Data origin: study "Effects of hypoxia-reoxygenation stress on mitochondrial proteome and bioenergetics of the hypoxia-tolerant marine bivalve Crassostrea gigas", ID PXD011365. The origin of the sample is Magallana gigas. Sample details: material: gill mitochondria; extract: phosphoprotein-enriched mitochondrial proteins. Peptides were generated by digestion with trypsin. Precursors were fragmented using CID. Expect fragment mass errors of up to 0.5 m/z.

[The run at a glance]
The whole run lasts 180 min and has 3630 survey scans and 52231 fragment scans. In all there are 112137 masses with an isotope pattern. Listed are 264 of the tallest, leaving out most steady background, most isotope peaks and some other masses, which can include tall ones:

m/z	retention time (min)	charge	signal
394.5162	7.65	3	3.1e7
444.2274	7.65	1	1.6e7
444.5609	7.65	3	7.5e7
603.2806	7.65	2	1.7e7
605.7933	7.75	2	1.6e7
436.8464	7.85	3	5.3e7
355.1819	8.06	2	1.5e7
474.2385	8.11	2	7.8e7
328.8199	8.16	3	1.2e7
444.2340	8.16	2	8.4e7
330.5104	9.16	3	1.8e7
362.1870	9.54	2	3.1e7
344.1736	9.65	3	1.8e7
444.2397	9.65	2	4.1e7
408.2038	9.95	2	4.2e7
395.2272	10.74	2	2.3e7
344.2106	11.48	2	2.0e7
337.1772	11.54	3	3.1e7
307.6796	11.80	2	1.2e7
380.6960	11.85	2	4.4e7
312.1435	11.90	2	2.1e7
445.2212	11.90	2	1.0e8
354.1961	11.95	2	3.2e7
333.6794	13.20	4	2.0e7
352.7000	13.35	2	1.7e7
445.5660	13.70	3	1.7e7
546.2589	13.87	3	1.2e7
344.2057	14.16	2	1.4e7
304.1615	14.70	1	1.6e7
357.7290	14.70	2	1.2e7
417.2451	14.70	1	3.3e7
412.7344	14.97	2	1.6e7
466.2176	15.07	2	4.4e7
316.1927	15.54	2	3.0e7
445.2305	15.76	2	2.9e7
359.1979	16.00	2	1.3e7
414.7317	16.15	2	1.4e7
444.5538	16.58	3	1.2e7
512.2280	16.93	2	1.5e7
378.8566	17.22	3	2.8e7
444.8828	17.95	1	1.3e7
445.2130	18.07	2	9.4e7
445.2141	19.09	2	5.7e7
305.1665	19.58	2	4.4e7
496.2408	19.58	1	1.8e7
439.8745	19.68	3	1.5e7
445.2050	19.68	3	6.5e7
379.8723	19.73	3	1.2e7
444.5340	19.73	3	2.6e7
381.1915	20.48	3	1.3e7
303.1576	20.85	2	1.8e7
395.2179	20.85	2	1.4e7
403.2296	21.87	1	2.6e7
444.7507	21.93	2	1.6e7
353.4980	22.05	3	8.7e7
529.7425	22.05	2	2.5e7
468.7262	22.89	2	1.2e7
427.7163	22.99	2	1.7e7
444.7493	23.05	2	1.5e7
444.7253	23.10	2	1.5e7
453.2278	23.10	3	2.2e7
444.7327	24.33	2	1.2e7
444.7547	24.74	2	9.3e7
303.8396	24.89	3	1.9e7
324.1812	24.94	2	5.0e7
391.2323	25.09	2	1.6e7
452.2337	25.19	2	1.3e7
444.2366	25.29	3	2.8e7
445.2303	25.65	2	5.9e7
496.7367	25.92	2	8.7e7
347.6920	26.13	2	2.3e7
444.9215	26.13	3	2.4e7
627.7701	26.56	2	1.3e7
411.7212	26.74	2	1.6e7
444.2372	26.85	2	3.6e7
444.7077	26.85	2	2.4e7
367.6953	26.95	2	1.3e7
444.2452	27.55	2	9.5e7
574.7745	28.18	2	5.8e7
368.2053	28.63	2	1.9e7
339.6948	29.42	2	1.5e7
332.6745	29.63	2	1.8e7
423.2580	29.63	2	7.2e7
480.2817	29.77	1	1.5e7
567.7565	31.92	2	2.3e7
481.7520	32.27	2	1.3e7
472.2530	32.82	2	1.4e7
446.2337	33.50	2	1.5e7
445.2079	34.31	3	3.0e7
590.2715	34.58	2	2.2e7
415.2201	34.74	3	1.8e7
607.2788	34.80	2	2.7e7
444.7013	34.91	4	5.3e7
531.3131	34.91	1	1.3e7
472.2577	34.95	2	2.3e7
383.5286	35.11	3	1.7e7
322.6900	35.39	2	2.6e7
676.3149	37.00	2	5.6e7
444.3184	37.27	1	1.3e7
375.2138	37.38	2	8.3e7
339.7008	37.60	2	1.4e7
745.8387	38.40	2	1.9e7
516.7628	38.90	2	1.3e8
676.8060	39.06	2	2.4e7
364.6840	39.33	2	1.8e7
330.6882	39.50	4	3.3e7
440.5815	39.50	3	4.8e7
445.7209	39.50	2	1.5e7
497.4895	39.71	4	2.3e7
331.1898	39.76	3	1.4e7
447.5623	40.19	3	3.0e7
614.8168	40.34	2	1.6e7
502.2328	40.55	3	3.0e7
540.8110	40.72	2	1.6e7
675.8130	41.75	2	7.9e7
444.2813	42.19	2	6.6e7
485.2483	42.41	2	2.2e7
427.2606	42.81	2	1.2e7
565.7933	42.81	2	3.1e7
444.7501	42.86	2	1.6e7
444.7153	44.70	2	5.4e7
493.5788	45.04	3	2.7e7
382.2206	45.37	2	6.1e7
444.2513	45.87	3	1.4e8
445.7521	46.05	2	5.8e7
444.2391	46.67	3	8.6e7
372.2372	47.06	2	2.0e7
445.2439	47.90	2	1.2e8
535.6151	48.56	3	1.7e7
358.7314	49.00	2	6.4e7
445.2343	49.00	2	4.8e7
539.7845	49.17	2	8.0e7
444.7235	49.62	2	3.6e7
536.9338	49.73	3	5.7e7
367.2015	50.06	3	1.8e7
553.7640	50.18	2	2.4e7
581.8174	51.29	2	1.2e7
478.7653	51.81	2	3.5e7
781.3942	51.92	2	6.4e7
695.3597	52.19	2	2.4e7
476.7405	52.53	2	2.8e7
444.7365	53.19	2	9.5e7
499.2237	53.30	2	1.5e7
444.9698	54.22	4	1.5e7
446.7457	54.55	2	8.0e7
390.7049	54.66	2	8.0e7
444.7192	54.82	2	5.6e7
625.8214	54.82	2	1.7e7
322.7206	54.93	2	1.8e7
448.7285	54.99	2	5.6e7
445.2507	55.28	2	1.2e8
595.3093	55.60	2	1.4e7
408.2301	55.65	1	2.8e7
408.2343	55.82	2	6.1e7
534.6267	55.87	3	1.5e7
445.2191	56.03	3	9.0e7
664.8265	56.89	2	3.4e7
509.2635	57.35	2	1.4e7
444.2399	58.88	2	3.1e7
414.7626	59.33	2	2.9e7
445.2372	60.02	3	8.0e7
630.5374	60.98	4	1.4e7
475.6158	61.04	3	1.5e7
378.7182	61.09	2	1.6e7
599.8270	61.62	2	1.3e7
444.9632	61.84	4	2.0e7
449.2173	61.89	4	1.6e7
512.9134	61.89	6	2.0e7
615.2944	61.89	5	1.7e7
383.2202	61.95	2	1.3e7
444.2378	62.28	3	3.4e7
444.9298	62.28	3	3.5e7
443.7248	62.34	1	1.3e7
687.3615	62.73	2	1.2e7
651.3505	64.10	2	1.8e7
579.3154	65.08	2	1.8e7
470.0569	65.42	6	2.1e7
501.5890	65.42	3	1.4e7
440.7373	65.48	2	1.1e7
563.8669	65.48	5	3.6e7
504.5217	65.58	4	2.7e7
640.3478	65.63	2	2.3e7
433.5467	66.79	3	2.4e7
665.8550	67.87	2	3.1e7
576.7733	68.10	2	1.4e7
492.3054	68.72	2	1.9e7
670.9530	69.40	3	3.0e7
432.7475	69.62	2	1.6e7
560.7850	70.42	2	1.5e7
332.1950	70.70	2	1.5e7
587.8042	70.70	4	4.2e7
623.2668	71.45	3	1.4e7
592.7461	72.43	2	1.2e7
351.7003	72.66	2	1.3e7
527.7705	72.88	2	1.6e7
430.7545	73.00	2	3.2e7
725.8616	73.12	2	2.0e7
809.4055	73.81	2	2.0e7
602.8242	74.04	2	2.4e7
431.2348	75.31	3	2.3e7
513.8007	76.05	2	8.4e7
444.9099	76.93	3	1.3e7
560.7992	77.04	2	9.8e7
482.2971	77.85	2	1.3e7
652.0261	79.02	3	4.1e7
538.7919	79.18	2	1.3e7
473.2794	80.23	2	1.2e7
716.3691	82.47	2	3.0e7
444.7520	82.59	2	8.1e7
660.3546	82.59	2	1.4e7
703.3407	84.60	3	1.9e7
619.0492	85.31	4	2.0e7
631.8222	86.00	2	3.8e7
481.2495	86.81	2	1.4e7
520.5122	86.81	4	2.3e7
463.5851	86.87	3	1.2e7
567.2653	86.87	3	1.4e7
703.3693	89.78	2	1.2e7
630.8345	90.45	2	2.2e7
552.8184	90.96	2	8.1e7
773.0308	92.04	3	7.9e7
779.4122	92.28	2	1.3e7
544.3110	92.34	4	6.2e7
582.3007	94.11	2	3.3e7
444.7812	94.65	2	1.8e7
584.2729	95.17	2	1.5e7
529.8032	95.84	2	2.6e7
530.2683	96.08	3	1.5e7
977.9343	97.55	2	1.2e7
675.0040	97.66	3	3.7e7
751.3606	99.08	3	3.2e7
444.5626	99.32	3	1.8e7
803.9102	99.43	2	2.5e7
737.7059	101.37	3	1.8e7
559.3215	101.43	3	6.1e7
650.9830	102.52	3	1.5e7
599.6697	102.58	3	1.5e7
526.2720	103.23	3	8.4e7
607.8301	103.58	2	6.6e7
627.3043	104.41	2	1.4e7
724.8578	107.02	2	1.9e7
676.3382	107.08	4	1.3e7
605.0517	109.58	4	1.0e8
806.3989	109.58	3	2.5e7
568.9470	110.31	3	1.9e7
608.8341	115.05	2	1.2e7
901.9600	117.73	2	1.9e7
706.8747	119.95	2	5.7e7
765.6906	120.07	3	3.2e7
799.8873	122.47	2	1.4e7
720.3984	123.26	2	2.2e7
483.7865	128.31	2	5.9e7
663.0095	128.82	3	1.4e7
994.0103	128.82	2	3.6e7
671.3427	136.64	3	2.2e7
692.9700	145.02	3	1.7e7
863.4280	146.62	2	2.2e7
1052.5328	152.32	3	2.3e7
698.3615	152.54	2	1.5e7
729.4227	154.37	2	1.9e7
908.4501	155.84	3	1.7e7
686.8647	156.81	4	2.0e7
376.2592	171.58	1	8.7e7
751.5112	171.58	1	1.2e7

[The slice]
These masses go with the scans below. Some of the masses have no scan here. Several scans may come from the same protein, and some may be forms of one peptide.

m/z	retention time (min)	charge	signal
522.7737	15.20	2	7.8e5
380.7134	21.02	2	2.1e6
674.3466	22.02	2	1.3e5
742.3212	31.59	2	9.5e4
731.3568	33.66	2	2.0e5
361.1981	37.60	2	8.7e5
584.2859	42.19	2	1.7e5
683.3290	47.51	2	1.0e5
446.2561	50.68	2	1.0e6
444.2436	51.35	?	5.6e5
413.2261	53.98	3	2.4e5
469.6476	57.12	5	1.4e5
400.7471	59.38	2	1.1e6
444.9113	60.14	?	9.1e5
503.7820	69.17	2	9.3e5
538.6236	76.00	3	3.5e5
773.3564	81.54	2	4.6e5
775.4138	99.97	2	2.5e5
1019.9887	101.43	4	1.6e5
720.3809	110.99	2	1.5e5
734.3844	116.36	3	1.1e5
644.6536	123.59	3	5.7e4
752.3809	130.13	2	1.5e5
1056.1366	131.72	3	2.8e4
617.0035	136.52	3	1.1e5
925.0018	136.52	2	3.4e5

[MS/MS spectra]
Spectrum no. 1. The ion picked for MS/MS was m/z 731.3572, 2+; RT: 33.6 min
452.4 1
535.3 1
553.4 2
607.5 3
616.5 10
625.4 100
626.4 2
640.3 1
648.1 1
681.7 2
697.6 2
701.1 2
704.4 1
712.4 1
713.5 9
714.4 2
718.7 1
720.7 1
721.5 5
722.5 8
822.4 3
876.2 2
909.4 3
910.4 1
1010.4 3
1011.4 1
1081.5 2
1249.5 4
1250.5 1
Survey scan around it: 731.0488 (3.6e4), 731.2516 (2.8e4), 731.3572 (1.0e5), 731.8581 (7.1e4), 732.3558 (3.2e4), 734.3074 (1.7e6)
Top candidate: VLPAATSTGEEDSGK
Confidence: 0.99
Interpreted peaks: {"616.5": "y13-H2O²⁺", "625.4": "y13²⁺", "713.5": "a8", "721.5": "y7", "722.5": "parent-H2O²⁺", "822.4": "y8", "1010.4": "y10", "1011.4": "y10 M+1", "1249.5": "y13", "1250.5": "y13 M+1"}

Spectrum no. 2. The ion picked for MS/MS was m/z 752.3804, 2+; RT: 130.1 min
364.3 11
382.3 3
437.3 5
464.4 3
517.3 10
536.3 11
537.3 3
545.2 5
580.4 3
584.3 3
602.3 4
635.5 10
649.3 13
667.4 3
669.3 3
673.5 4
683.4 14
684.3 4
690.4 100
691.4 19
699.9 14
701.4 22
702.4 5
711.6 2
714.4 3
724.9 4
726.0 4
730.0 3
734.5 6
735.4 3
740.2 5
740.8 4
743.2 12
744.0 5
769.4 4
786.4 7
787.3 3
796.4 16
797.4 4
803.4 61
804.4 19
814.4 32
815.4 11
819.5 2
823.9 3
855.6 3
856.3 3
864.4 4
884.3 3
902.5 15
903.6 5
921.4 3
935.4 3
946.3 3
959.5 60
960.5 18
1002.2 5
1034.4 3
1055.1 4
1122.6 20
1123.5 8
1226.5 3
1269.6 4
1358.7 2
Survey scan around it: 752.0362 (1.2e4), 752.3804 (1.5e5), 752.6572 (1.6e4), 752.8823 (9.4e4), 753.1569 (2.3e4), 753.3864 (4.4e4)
Top candidate: FSFYGVIPESVMK
Confidence: 0.99
Interpreted peaks: {"364.3": "b3-H2O", "382.3": "b3", "464.4": "y4", "517.3": "a4", "545.2": "b4", "584.3": "b5-H2O", "602.3": "b5", "635.5": "y11²⁺", "683.4": "b6-H2O", "684.3": "b6-H2O M+1", "690.4": "y6", "691.4": "y6 M+1", "701.4": "b6", "702.4": "b6 M+1", "743.2": "parent-H2O²⁺", "796.4": "b7-H2O", "797.4": "b7-H2O M+1", "803.4": "y7", "804.4": "y7 M+1", "814.4": "b7", "815.4": "b7 M+1", "902.5": "y8", "903.6": "y8 M+1", "959.5": "y9", "960.5": "y9 M+1", "1122.6": "y10", "1123.5": "y10 M+1", "1226.5": "b11", "1269.6": "y11"}

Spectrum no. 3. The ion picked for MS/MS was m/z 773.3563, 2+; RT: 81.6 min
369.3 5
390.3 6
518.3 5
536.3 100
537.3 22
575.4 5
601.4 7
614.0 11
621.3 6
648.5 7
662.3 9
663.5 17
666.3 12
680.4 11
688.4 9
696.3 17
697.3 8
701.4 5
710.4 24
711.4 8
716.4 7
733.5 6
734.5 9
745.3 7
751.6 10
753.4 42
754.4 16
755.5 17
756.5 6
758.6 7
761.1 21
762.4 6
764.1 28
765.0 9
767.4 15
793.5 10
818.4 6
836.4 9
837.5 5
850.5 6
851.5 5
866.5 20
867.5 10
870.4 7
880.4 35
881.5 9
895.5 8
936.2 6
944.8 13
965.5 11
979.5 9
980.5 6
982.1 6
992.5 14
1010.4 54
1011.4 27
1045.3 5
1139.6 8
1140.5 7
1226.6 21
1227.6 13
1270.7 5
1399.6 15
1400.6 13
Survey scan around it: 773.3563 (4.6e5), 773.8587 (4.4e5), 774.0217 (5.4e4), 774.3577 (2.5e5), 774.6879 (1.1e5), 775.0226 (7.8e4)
Top candidate: GYVSC[Propionamide]VLGC[Carbamidomethyl]PYEK
Confidence: 0.90
Interpreted peaks: {"518.3": "y4-H2O", "536.3": "y4", "537.3": "y4 M+1", "614.0": "y10²⁺", "662.3": "b6-H2O", "663.5": "y11²⁺", "680.4": "b6", "696.3": "y5", "697.3": "y5 M+1", "753.4": "y6", "754.4": "y6 M+1", "793.5": "b7", "850.5": "b8", "866.5": "y7", "867.5": "y7 M+1", "965.5": "y8", "992.5": "b9-H2O", "1010.4": "b9", "1011.4": "b9 M+1", "1139.6": "y9", "1140.5": "y9 M+1", "1226.6": "y10", "1227.6": "y10 M+1", "1270.7": "b11", "1399.6": "b12", "1400.6": "b12 M+1"}

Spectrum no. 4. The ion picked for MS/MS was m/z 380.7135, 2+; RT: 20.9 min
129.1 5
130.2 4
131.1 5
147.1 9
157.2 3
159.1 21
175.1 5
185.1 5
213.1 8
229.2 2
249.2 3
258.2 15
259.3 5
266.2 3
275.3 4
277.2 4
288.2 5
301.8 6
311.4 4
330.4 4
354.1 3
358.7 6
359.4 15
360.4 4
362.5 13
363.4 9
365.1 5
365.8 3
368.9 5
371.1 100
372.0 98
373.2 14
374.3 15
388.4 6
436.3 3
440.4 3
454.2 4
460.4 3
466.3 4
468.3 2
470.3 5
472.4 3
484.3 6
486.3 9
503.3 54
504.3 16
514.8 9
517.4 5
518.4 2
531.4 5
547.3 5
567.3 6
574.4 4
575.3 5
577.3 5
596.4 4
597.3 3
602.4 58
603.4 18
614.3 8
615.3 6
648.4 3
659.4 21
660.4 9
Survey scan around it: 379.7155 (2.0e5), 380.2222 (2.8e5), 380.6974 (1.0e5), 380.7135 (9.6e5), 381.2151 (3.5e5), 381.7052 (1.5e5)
Top candidate: TGVDLQK
Confidence: 0.99
Interpreted peaks: {"129.1": "y1-H2O", "131.1": "a2", "147.1": "y1", "159.1": "b2", "258.2": "b3", "275.3": "y2", "388.4": "y3", "468.3": "b5-H2O", "486.3": "b5", "503.3": "y4", "504.3": "y4 M+1", "596.4": "b6-H2O", "602.4": "y5", "603.4": "y5 M+1", "614.3": "b6", "659.4": "y6", "660.4": "y6 M+1"}

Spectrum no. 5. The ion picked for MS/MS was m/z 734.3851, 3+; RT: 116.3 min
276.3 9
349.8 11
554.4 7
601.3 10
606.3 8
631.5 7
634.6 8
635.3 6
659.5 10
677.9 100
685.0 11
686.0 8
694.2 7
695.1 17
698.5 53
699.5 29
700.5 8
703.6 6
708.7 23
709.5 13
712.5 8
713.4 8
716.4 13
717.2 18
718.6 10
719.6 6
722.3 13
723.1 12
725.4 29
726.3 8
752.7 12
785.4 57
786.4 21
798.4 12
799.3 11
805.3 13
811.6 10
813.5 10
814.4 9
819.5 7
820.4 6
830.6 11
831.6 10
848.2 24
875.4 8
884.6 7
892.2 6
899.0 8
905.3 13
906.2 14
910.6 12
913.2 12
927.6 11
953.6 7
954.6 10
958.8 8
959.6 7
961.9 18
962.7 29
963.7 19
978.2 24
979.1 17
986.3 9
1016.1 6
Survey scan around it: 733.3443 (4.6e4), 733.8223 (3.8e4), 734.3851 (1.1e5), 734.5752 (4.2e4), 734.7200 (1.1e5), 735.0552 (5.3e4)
Top candidate: not identified

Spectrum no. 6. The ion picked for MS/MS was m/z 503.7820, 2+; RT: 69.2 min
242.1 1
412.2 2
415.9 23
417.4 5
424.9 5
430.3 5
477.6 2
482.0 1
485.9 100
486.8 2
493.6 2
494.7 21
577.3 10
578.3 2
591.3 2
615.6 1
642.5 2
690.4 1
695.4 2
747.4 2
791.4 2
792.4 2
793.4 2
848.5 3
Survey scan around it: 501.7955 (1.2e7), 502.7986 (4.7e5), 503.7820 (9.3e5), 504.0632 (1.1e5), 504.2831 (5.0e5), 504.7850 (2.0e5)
Top candidate: ASTGLPSFVK
Confidence: 0.90
Interpreted peaks: {"242.1": "b3-H2O", "412.2": "b5-H2O", "415.9": "y8-H2O²⁺", "424.9": "y8²⁺", "430.3": "b5", "494.7": "parent-H2O²⁺", "577.3": "y5", "578.3": "y5 M+1", "747.4": "y7", "848.5": "y8"}

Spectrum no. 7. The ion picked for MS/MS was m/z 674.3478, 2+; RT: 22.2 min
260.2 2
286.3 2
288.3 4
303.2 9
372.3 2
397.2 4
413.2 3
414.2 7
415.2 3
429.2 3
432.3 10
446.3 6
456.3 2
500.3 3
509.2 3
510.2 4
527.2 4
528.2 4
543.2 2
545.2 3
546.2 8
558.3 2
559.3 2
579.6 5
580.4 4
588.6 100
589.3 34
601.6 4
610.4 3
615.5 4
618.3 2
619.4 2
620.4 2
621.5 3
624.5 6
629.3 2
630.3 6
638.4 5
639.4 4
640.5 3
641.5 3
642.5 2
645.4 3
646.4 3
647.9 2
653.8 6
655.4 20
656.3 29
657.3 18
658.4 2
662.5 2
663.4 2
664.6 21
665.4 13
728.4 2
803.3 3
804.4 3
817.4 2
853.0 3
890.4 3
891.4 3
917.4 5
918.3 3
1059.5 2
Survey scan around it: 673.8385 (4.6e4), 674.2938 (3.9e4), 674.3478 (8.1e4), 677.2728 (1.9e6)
Top candidate: unknown

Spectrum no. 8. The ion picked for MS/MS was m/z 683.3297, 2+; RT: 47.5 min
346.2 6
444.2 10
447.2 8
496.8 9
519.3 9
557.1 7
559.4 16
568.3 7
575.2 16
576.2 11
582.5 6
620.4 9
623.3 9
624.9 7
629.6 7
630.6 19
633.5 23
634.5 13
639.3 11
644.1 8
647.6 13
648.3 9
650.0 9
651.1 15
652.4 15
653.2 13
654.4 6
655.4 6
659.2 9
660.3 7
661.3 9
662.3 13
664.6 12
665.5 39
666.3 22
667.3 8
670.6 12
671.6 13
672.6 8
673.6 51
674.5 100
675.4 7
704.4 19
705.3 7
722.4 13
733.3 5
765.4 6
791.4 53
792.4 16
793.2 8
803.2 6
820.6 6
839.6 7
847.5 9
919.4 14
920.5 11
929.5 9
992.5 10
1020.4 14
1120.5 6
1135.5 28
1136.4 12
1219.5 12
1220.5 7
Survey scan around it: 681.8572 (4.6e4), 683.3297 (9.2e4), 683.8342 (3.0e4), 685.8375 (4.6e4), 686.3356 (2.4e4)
Top candidate: VMDTQSANC[Carbamidomethyl]IVK
Confidence: 0.99
Interpreted peaks: {"346.2": "b3", "447.2": "b4", "519.3": "y4", "557.1": "b5-H2O", "568.3": "y10²⁺", "575.2": "b5", "662.3": "b6", "674.5": "parent-H2O²⁺", "704.4": "y6", "733.3": "b7", "791.4": "y7", "792.4": "y7 M+1", "919.4": "y8", "920.5": "y8 M+1", "1020.4": "y9", "1120.5": "b10", "1135.5": "y10", "1136.4": "y10 M+1", "1219.5": "b11", "1220.5": "b11 M+1"}

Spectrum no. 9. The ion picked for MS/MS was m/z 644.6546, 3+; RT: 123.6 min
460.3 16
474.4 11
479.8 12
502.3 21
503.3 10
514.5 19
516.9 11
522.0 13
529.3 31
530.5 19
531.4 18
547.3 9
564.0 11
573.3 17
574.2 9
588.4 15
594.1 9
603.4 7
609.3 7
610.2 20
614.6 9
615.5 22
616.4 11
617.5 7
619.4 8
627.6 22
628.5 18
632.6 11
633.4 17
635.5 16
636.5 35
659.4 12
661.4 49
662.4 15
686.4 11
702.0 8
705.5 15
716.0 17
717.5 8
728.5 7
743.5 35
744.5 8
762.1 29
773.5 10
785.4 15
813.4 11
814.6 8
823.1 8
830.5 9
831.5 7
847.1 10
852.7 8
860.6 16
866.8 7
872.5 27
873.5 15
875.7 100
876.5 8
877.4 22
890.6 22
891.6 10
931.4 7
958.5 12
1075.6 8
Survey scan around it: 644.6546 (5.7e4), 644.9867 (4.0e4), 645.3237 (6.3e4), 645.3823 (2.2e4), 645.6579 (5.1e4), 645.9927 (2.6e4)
Top candidate: YESHSNNDISGLLDVLR
Confidence: 0.99
Interpreted peaks: {"474.4": "b8²⁺", "502.3": "y4", "615.5": "y5", "616.4": "y5 M+1", "659.4": "b12²⁺", "716.0": "b13²⁺", "728.5": "y6", "773.5": "b14²⁺", "785.4": "y7", "823.1": "b15²⁺", "872.5": "y8", "873.5": "y8 M+1"}

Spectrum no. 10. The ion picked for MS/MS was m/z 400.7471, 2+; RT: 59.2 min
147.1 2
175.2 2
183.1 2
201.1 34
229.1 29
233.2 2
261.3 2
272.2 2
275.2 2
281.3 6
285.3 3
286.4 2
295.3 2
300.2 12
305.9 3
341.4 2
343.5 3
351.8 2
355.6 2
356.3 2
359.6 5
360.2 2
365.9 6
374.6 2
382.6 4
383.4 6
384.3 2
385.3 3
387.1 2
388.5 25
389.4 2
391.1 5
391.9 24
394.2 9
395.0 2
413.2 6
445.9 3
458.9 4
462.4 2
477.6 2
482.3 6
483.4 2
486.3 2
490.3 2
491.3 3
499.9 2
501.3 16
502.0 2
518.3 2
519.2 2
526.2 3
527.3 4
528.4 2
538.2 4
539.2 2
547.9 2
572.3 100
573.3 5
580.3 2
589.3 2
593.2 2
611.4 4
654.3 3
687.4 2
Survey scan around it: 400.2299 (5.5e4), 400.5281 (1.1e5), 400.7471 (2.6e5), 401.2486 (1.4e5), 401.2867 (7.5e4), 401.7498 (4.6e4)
Top candidate: DLAIIQK
Confidence: 0.85
Other contenders: another sequence or form 0.15
Interpreted peaks: {"147.1": "y1", "201.1": "a2", "229.1": "b2", "272.2": "a3", "275.2": "y2", "300.2": "b3", "385.3": "a4", "391.9": "parent-H2O²⁺", "413.2": "b4", "501.3": "y4", "572.3": "y5", "573.3": "y5 M+1", "654.3": "b6"}

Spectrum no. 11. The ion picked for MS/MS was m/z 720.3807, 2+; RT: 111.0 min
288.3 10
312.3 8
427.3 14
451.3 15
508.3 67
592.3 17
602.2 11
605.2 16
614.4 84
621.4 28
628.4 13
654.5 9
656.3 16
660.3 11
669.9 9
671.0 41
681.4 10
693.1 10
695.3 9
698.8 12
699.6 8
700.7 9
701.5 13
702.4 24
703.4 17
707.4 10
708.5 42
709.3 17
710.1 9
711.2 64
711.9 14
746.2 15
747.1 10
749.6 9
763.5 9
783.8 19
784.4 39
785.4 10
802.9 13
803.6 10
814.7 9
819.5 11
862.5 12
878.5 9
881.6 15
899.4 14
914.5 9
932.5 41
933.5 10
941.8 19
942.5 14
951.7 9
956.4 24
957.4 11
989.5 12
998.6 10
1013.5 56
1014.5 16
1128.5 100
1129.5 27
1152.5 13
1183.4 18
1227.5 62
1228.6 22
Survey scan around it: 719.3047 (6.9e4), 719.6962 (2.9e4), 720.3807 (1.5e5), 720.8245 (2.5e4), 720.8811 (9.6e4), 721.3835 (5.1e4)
Top candidate: VLVDGGDYIGYLR
Confidence: 0.99
Interpreted peaks: {"288.3": "y2", "312.3": "b3", "427.3": "b4", "451.3": "y3", "508.3": "y4", "614.4": "y11²⁺", "621.4": "y5", "656.3": "b7", "671.0": "y12²⁺", "711.2": "parent-H2O²⁺", "784.4": "y6", "785.4": "y6 M+1", "819.5": "b8", "899.4": "y7", "914.5": "b9-H2O", "932.5": "b9", "933.5": "b9 M+1", "956.4": "y8", "957.4": "y8 M+1", "989.5": "b10", "1013.5": "y9", "1014.5": "y9 M+1", "1128.5": "y10", "1129.5": "y10 M+1", "1152.5": "b11", "1227.5": "y11", "1228.6": "y11 M+1"}

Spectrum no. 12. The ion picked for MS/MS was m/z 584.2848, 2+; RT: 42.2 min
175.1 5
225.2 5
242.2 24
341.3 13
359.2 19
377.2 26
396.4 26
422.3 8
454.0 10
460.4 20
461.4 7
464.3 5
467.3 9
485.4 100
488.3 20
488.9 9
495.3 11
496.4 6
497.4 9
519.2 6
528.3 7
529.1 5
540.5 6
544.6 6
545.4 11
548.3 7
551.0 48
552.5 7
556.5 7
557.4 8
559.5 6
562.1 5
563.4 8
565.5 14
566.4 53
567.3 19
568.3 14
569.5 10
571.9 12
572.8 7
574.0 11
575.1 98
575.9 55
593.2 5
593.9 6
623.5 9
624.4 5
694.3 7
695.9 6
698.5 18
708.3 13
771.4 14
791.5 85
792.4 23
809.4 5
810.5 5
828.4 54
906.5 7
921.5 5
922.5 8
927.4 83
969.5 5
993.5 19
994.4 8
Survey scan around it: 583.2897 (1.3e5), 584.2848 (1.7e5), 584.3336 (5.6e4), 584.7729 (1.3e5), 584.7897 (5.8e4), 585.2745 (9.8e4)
Top candidate: SSSDPAYTAIR
Confidence: 0.99
Interpreted peaks: {"341.3": "y3-H2O", "359.2": "y3", "377.2": "b4", "396.4": "y7²⁺", "454.0": "y8²⁺", "460.4": "y4", "461.4": "y4 M+1", "497.4": "y9²⁺", "545.4": "b6", "575.1": "parent-H2O²⁺", "623.5": "y5", "694.3": "y6", "708.3": "b7", "791.5": "y7", "792.4": "y7 M+1", "809.4": "b8", "906.5": "y8", "993.5": "y9 or b10"}

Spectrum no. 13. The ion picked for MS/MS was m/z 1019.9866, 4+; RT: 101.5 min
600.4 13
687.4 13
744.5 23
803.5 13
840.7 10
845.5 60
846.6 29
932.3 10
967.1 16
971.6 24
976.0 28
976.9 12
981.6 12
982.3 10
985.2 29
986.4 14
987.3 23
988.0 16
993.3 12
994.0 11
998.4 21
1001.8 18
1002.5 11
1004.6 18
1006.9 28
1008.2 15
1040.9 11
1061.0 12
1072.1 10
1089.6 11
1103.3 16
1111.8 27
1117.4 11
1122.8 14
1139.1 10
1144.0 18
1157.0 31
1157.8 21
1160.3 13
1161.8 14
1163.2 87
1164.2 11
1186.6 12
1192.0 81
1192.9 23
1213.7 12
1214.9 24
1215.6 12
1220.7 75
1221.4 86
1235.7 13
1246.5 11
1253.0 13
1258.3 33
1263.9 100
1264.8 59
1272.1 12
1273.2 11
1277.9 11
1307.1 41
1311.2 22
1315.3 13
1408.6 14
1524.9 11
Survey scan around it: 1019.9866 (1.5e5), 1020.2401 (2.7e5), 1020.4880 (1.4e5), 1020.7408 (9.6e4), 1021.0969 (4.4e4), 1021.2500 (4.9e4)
Top candidate: ASEESSGYELVISAVKPSDKGEYVC[Carbamidomethyl]SGTNSVTGSPQEVK at M+1
Confidence: 0.85
Other contenders: another sequence or form 0.15
Interpreted peaks: {"600.4": "y5", "687.4": "y6", "744.5": "y7", "845.5": "y8", "846.6": "y8 M+1", "971.6": "y18²⁺", "1192.0": "b35³⁺ or y34³⁺", "1213.7": "y23²⁺", "1220.7": "y35³⁺", "1246.5": "y12", "1263.9": "b24²⁺ or y36³⁺", "1277.9": "y24²⁺ or b37³⁺", "1307.1": "y37³⁺"}

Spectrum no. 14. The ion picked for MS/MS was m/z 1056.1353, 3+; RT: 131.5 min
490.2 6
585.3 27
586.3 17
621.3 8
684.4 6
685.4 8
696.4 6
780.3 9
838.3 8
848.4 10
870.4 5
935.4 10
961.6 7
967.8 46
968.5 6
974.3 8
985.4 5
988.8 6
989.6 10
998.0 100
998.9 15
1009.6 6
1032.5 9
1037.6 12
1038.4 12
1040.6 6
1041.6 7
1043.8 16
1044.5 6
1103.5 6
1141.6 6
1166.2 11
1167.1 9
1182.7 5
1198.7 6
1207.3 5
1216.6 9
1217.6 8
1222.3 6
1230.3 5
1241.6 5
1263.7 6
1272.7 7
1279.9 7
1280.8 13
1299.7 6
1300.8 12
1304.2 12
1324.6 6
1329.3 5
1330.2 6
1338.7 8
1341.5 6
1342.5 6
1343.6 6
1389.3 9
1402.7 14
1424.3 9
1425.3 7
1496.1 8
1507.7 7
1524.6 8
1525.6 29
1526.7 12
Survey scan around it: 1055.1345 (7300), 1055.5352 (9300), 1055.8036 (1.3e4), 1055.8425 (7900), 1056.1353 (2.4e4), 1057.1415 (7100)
Top candidate: no peptide assigned

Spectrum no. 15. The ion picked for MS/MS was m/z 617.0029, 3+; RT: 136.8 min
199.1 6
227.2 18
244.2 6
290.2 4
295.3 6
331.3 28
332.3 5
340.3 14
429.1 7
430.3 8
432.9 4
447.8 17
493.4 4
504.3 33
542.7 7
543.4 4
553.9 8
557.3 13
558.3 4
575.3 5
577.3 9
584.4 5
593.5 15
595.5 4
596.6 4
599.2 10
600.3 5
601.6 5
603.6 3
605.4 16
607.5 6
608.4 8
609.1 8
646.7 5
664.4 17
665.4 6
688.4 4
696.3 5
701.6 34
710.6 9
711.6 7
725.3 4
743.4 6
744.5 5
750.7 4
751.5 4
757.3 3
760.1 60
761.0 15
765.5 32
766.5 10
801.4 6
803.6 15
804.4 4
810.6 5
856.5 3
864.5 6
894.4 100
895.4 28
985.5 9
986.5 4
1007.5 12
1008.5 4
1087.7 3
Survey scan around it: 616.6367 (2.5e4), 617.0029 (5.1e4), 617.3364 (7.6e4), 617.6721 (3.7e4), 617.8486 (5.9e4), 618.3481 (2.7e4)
Top candidate: LSDAGLSVIEVTSFVSPK
Confidence: 0.99
Interpreted peaks: {"227.2": "y2-NH3", "244.2": "y2", "331.3": "y3", "430.3": "y4", "432.9": "y8²⁺", "493.4": "b10²⁺", "553.9": "y10²⁺", "557.3": "b6", "558.3": "b6 M+1", "577.3": "y5", "584.4": "b12-H2O²⁺", "593.5": "b12²⁺", "603.6": "y11²⁺", "664.4": "y6", "665.4": "y6 M+1", "701.6": "b14-H2O²⁺", "710.6": "b14²⁺", "743.4": "b8", "760.1": "b15²⁺", "765.5": "y7", "766.5": "y7 M+1", "803.6": "b16²⁺", "856.5": "b9", "864.5": "y8", "985.5": "b10", "986.5": "b10 M+1"}

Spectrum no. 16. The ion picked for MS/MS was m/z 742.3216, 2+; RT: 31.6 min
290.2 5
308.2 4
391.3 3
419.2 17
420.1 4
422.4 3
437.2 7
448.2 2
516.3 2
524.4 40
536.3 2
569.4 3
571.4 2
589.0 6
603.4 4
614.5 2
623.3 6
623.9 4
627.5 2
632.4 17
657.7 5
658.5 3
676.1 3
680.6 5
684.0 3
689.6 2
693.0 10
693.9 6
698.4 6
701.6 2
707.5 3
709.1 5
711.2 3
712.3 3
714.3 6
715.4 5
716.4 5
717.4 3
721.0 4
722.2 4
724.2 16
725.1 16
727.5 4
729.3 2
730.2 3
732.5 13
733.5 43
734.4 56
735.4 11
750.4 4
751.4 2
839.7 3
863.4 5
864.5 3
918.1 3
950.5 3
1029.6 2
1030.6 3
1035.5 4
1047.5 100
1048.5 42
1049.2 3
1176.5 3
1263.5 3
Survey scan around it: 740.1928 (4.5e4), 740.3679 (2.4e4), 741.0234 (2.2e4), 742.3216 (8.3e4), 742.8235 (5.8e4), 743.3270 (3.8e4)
Top candidate: GYSEPSEPTNTC[Propionamide]K
Confidence: 0.70
Other contenders: another sequence or form 0.30
Interpreted peaks: {"290.2": "b3-H2O", "308.2": "b3", "419.2": "b4-H2O", "420.1": "b4-H2O M+1", "422.4": "y3", "437.2": "b4", "516.3": "b5-H2O", "524.4": "y9²⁺", "536.3": "y4", "603.4": "b6-H2O", "632.4": "y11²⁺", "716.4": "y6-H2O", "732.5": "b7-H2O", "733.5": "parent-H2O²⁺", "734.4": "y6", "735.4": "y6 M+1", "750.4": "b7", "751.4": "b7 M+1", "863.4": "y7", "864.5": "y7 M+1", "950.5": "y8", "1029.6": "y9-H2O", "1047.5": "y9", "1048.5": "y9 M+1", "1176.5": "y10", "1263.5": "y11"}

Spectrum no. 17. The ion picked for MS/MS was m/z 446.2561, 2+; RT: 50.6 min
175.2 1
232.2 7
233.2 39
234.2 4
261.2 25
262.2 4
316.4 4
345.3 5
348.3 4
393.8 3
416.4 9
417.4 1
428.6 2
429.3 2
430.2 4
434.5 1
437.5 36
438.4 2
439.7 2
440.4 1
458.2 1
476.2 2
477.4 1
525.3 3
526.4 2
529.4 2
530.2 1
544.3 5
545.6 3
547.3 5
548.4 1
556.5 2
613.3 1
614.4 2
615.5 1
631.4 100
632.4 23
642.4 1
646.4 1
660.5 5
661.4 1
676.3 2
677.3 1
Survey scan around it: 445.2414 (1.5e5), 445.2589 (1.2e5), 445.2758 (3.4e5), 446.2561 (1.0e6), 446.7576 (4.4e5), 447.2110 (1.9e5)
Top candidate: FISQALGR
Confidence: 0.99
Interpreted peaks: {"232.2": "y2", "233.2": "a2", "261.2": "b2", "316.4": "y6²⁺", "345.3": "y3", "348.3": "b3", "416.4": "y4", "417.4": "y4 M+1", "437.5": "parent-H2O²⁺", "476.2": "b4", "544.3": "y5", "547.3": "b5", "548.4": "b5 M+1", "631.4": "y6", "632.4": "y6 M+1", "660.5": "b6", "661.4": "b6 M+1"}

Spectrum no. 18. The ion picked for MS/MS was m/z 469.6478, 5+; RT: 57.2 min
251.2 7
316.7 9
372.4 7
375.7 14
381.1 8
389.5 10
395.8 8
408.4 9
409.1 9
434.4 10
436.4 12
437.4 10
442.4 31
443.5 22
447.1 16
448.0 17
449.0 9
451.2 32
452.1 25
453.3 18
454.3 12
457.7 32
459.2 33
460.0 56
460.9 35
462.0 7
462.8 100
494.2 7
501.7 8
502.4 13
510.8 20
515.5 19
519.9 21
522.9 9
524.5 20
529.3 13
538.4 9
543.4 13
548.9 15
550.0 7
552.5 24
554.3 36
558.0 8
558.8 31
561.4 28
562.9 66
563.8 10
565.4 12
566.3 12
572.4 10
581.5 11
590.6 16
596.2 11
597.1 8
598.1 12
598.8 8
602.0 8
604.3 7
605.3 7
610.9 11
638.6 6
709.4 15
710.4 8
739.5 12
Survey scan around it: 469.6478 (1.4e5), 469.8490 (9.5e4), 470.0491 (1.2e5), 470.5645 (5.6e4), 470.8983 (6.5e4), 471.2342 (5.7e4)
Top candidate: LHEHDELLHVTTAAPHTGPIR
Confidence: 0.99
Interpreted peaks: {"251.2": "b2", "316.7": "b5²⁺", "381.1": "b6²⁺", "442.4": "y4 or b11³⁺", "494.2": "b8²⁺", "510.8": "y10²⁺", "543.4": "y5", "561.4": "y11²⁺", "562.9": "b9²⁺", "602.0": "y12-H2O²⁺", "610.9": "y12²⁺"}

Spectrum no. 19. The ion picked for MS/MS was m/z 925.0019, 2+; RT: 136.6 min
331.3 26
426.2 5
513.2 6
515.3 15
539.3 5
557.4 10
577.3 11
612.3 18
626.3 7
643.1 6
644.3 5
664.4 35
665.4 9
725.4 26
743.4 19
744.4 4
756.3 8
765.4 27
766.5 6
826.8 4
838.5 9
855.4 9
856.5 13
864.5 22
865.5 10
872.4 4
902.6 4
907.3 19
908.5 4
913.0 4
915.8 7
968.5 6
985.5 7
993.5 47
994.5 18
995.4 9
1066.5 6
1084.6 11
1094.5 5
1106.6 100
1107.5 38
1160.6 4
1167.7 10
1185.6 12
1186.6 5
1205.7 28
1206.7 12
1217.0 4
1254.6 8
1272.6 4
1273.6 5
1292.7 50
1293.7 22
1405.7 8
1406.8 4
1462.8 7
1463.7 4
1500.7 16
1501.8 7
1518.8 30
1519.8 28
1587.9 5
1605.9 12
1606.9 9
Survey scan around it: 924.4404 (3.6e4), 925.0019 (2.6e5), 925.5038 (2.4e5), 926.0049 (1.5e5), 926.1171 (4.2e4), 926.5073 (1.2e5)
Same neutral mass as scan 15, at another charge and at about the same time. Recurring here: scan 15's b8, b9, b10, y3, y5, y6, y7 and y8.
Top candidate: LSDAGLSVIEVTSFVSPK
Confidence: 0.99
Interpreted peaks: {"331.3": "y3", "426.2": "b5-H2O", "539.3": "b6-H2O", "557.4": "b6", "577.3": "y5", "626.3": "b7-H2O", "644.3": "b7", "664.4": "y6", "665.4": "y6 M+1", "725.4": "b8-H2O", "743.4": "b8", "744.4": "b8 M+1", "765.4": "y7", "766.5": "y7 M+1", "838.5": "b9-H2O", "856.5": "b9", "864.5": "y8", "865.5": "y8 M+1", "968.5": "b10-NH3", "985.5": "b10", "993.5": "y9", "994.5": "y9 M+1", "1066.5": "b11-H2O", "1084.6": "b11", "1106.6": "y10", "1107.5": "y10 M+1", "1167.7": "b12-H2O", "1185.6": "b12", "1186.6": "b12 M+1", "1205.7": "y11", "1206.7": "y11 M+1", "1254.6": "b13-H2O", "1272.6": "b13", "1292.7": "y12", "1293.7": "y12 M+1", "1405.7": "y13", "1406.8": "y13 M+1", "1462.8": "y14", "1463.7": "y14 M+1", "1500.7": "b15-H2O", "1501.8": "b15-H2O M+1", "1518.8": "b15", "1519.8": "b15 M+1", "1587.9": "b16-H2O", "1605.9": "b16", "1606.9": "b16 M+1"}

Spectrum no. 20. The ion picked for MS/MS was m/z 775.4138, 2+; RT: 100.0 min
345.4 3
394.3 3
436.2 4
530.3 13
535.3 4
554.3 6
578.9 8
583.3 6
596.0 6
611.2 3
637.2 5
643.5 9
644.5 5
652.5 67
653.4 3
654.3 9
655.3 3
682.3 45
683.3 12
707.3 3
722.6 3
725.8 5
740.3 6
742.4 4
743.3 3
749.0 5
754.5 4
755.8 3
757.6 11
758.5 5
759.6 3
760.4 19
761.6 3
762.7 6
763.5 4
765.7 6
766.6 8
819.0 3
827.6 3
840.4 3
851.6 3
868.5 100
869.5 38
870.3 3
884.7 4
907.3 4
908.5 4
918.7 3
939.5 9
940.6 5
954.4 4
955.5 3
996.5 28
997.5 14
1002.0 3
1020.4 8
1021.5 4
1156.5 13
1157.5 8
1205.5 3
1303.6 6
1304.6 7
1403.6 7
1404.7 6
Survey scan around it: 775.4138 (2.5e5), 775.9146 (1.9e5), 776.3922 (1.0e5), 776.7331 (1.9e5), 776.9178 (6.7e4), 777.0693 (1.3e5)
Top candidate: VFFC[Carbamidomethyl]GAPQLGQVVK
Confidence: 0.99
Interpreted peaks: {"394.3": "b3", "530.3": "y5", "554.3": "b4", "578.9": "y11²⁺", "583.3": "a5", "611.2": "b5", "643.5": "y6", "652.5": "y12²⁺", "654.3": "a6", "682.3": "b6", "683.3": "b6 M+1", "725.8": "y13²⁺", "868.5": "y8", "869.5": "y8 M+1", "907.3": "b8", "939.5": "y9", "940.6": "y9 M+1", "996.5": "y10", "997.5": "y10 M+1", "1020.4": "b9", "1021.5": "b9 M+1", "1156.5": "y11", "1157.5": "y11 M+1", "1205.5": "b11", "1303.6": "y12", "1304.6": "b12", "1403.6": "b13", "1404.7": "b13 M+1"}

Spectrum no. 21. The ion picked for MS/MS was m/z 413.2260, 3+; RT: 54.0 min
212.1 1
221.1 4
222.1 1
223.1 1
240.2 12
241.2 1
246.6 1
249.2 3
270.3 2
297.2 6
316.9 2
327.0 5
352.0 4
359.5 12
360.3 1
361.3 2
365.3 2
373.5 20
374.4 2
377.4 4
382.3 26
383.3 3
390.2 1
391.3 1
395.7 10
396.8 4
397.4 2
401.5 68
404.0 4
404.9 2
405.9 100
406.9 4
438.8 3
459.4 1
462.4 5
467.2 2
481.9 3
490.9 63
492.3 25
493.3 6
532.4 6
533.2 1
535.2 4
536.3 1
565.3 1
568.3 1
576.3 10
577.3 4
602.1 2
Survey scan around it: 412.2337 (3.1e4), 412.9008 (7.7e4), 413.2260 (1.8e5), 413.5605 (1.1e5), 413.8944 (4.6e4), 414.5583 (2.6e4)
Top candidate: EQGLGTLNIHR
Confidence: 0.98
Interpreted peaks: {"240.2": "b2-H2O", "297.2": "b3-H2O", "377.4": "y6²⁺", "405.9": "y7²⁺", "462.4": "y8²⁺", "490.9": "y9²⁺", "532.4": "b10²⁺"}

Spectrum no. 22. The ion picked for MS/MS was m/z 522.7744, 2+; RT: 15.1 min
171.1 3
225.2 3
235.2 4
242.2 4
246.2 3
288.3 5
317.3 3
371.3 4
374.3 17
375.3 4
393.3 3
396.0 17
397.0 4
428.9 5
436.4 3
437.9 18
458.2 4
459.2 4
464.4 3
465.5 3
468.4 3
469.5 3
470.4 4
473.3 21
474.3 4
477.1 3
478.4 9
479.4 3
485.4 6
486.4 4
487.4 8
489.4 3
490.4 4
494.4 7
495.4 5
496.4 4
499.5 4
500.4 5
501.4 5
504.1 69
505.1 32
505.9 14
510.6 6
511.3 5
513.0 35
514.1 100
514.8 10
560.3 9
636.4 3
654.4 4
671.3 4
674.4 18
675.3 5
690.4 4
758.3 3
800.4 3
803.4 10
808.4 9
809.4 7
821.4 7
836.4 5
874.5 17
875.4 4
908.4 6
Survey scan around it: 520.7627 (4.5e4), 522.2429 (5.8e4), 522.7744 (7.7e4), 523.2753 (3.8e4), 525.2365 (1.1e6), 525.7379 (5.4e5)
Top candidate: VAAENSVGAAR
Confidence: 0.99
Interpreted peaks: {"171.1": "b2", "242.2": "b3", "246.2": "y2", "317.3": "y3", "371.3": "b4", "374.3": "y4", "375.3": "y4 M+1", "437.9": "y9²⁺", "473.3": "y5", "474.3": "y5 M+1", "514.1": "parent-H2O²⁺", "560.3": "y6", "654.4": "b7-NH3", "671.3": "b7", "674.4": "y7", "675.3": "y7 M+1", "803.4": "y8", "874.5": "y9", "875.4": "y9 M+1"}

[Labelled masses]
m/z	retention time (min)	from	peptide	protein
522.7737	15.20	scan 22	VAAENSVGAAR	Neuroglian (A0A8W8LSE8)
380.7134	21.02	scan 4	TGVDLQK	hydroxymethylglutaryl-CoA lyase (A0A8W8N611)
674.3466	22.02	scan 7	unlabelled	-
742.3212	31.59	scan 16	GYSEPSEPTNTC[Propionamide]K (uncertain)	Neuroglian (A0A8W8LSE8), if the peptide is right
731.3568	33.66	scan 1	VLPAATSTGEEDSGK	Neuroglian (A0A8W8LSE8)
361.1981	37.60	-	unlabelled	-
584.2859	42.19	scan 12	SSSDPAYTAIR	NADPH oxidase 5 (A0A8W8NU14)
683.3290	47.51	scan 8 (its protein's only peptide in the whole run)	VMDTQSANC[Carbamidomethyl]IVK	Protein G7c (K1PCK5) (rests on one peptide)
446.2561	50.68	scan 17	FISQALGR	hydroxymethylglutaryl-CoA lyase (A0A8W8N611)
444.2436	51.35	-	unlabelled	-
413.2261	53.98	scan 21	EQGLGTLNIHR	Neuroglian (A0A8W8LSE8)
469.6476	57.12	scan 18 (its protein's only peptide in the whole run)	LHEHDELLHVTTAAPHTGPIR	Superoxide dismutase copper/zinc binding domain-containing protein (A0A8W8MFS9) (rests on one peptide)
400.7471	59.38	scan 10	DLAIIQK	-
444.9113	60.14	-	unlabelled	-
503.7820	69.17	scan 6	ASTGLPSFVK	hydroxymethylglutaryl-CoA lyase (A0A8W8N611)
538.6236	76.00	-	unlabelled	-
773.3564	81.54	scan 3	GYVSC[Propionamide]VLGC[Carbamidomethyl]PYEK	hydroxymethylglutaryl-CoA lyase (A0A8W8N611)
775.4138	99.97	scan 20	VFFC[Carbamidomethyl]GAPQLGQVVK	NADPH oxidase 5 (A0A8W8NU14)
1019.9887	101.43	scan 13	ASEESSGYELVISAVKPSDKGEYVC[Carbamidomethyl]SGTNSVTGSPQEVK at M+1	Neuroglian (A0A8W8LSE8)
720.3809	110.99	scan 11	VLVDGGDYIGYLR	ER membrane protein complex subunit 7 beta-sandwich domain-containing protein (A0A8W8LBE1)
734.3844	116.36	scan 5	unlabelled	-
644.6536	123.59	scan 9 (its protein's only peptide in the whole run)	YESHSNNDISGLLDVLR	Vacuolar protein sorting-associated protein 45 (A0A8W8HZ89) (rests on one peptide)
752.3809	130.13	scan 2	FSFYGVIPESVMK	a variant or close relative of NADPH oxidase 5 (A0A8W8NU14)
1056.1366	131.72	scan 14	unlabelled	-
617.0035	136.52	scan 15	LSDAGLSVIEVTSFVSPK	hydroxymethylglutaryl-CoA lyase (A0A8W8N611)
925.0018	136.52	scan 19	LSDAGLSVIEVTSFVSPK	hydroxymethylglutaryl-CoA lyase (A0A8W8N611)

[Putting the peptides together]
- Scans 1, 13, 21 and 22: 4 peptides of Neuroglian (A0A8W8LSE8, Magallana gigas). These scans cover residues 102-112, 295-333, 800-810 and 888-902 of its 1293 residues. Scan 16 may belong here too.
- Scans 2, 12 and 20: 3 peptides of NADPH oxidase 5 (A0A8W8NU14, Magallana gigas) or of its close relatives.
- Scans 3, 4, 6, 15, 17 and 19: 5 peptides of hydroxymethylglutaryl-CoA lyase (A0A8W8N611, Magallana gigas). These scans cover residues 26-35, 64-81, 167-179, 293-299 and 306-313 of its 327 residues.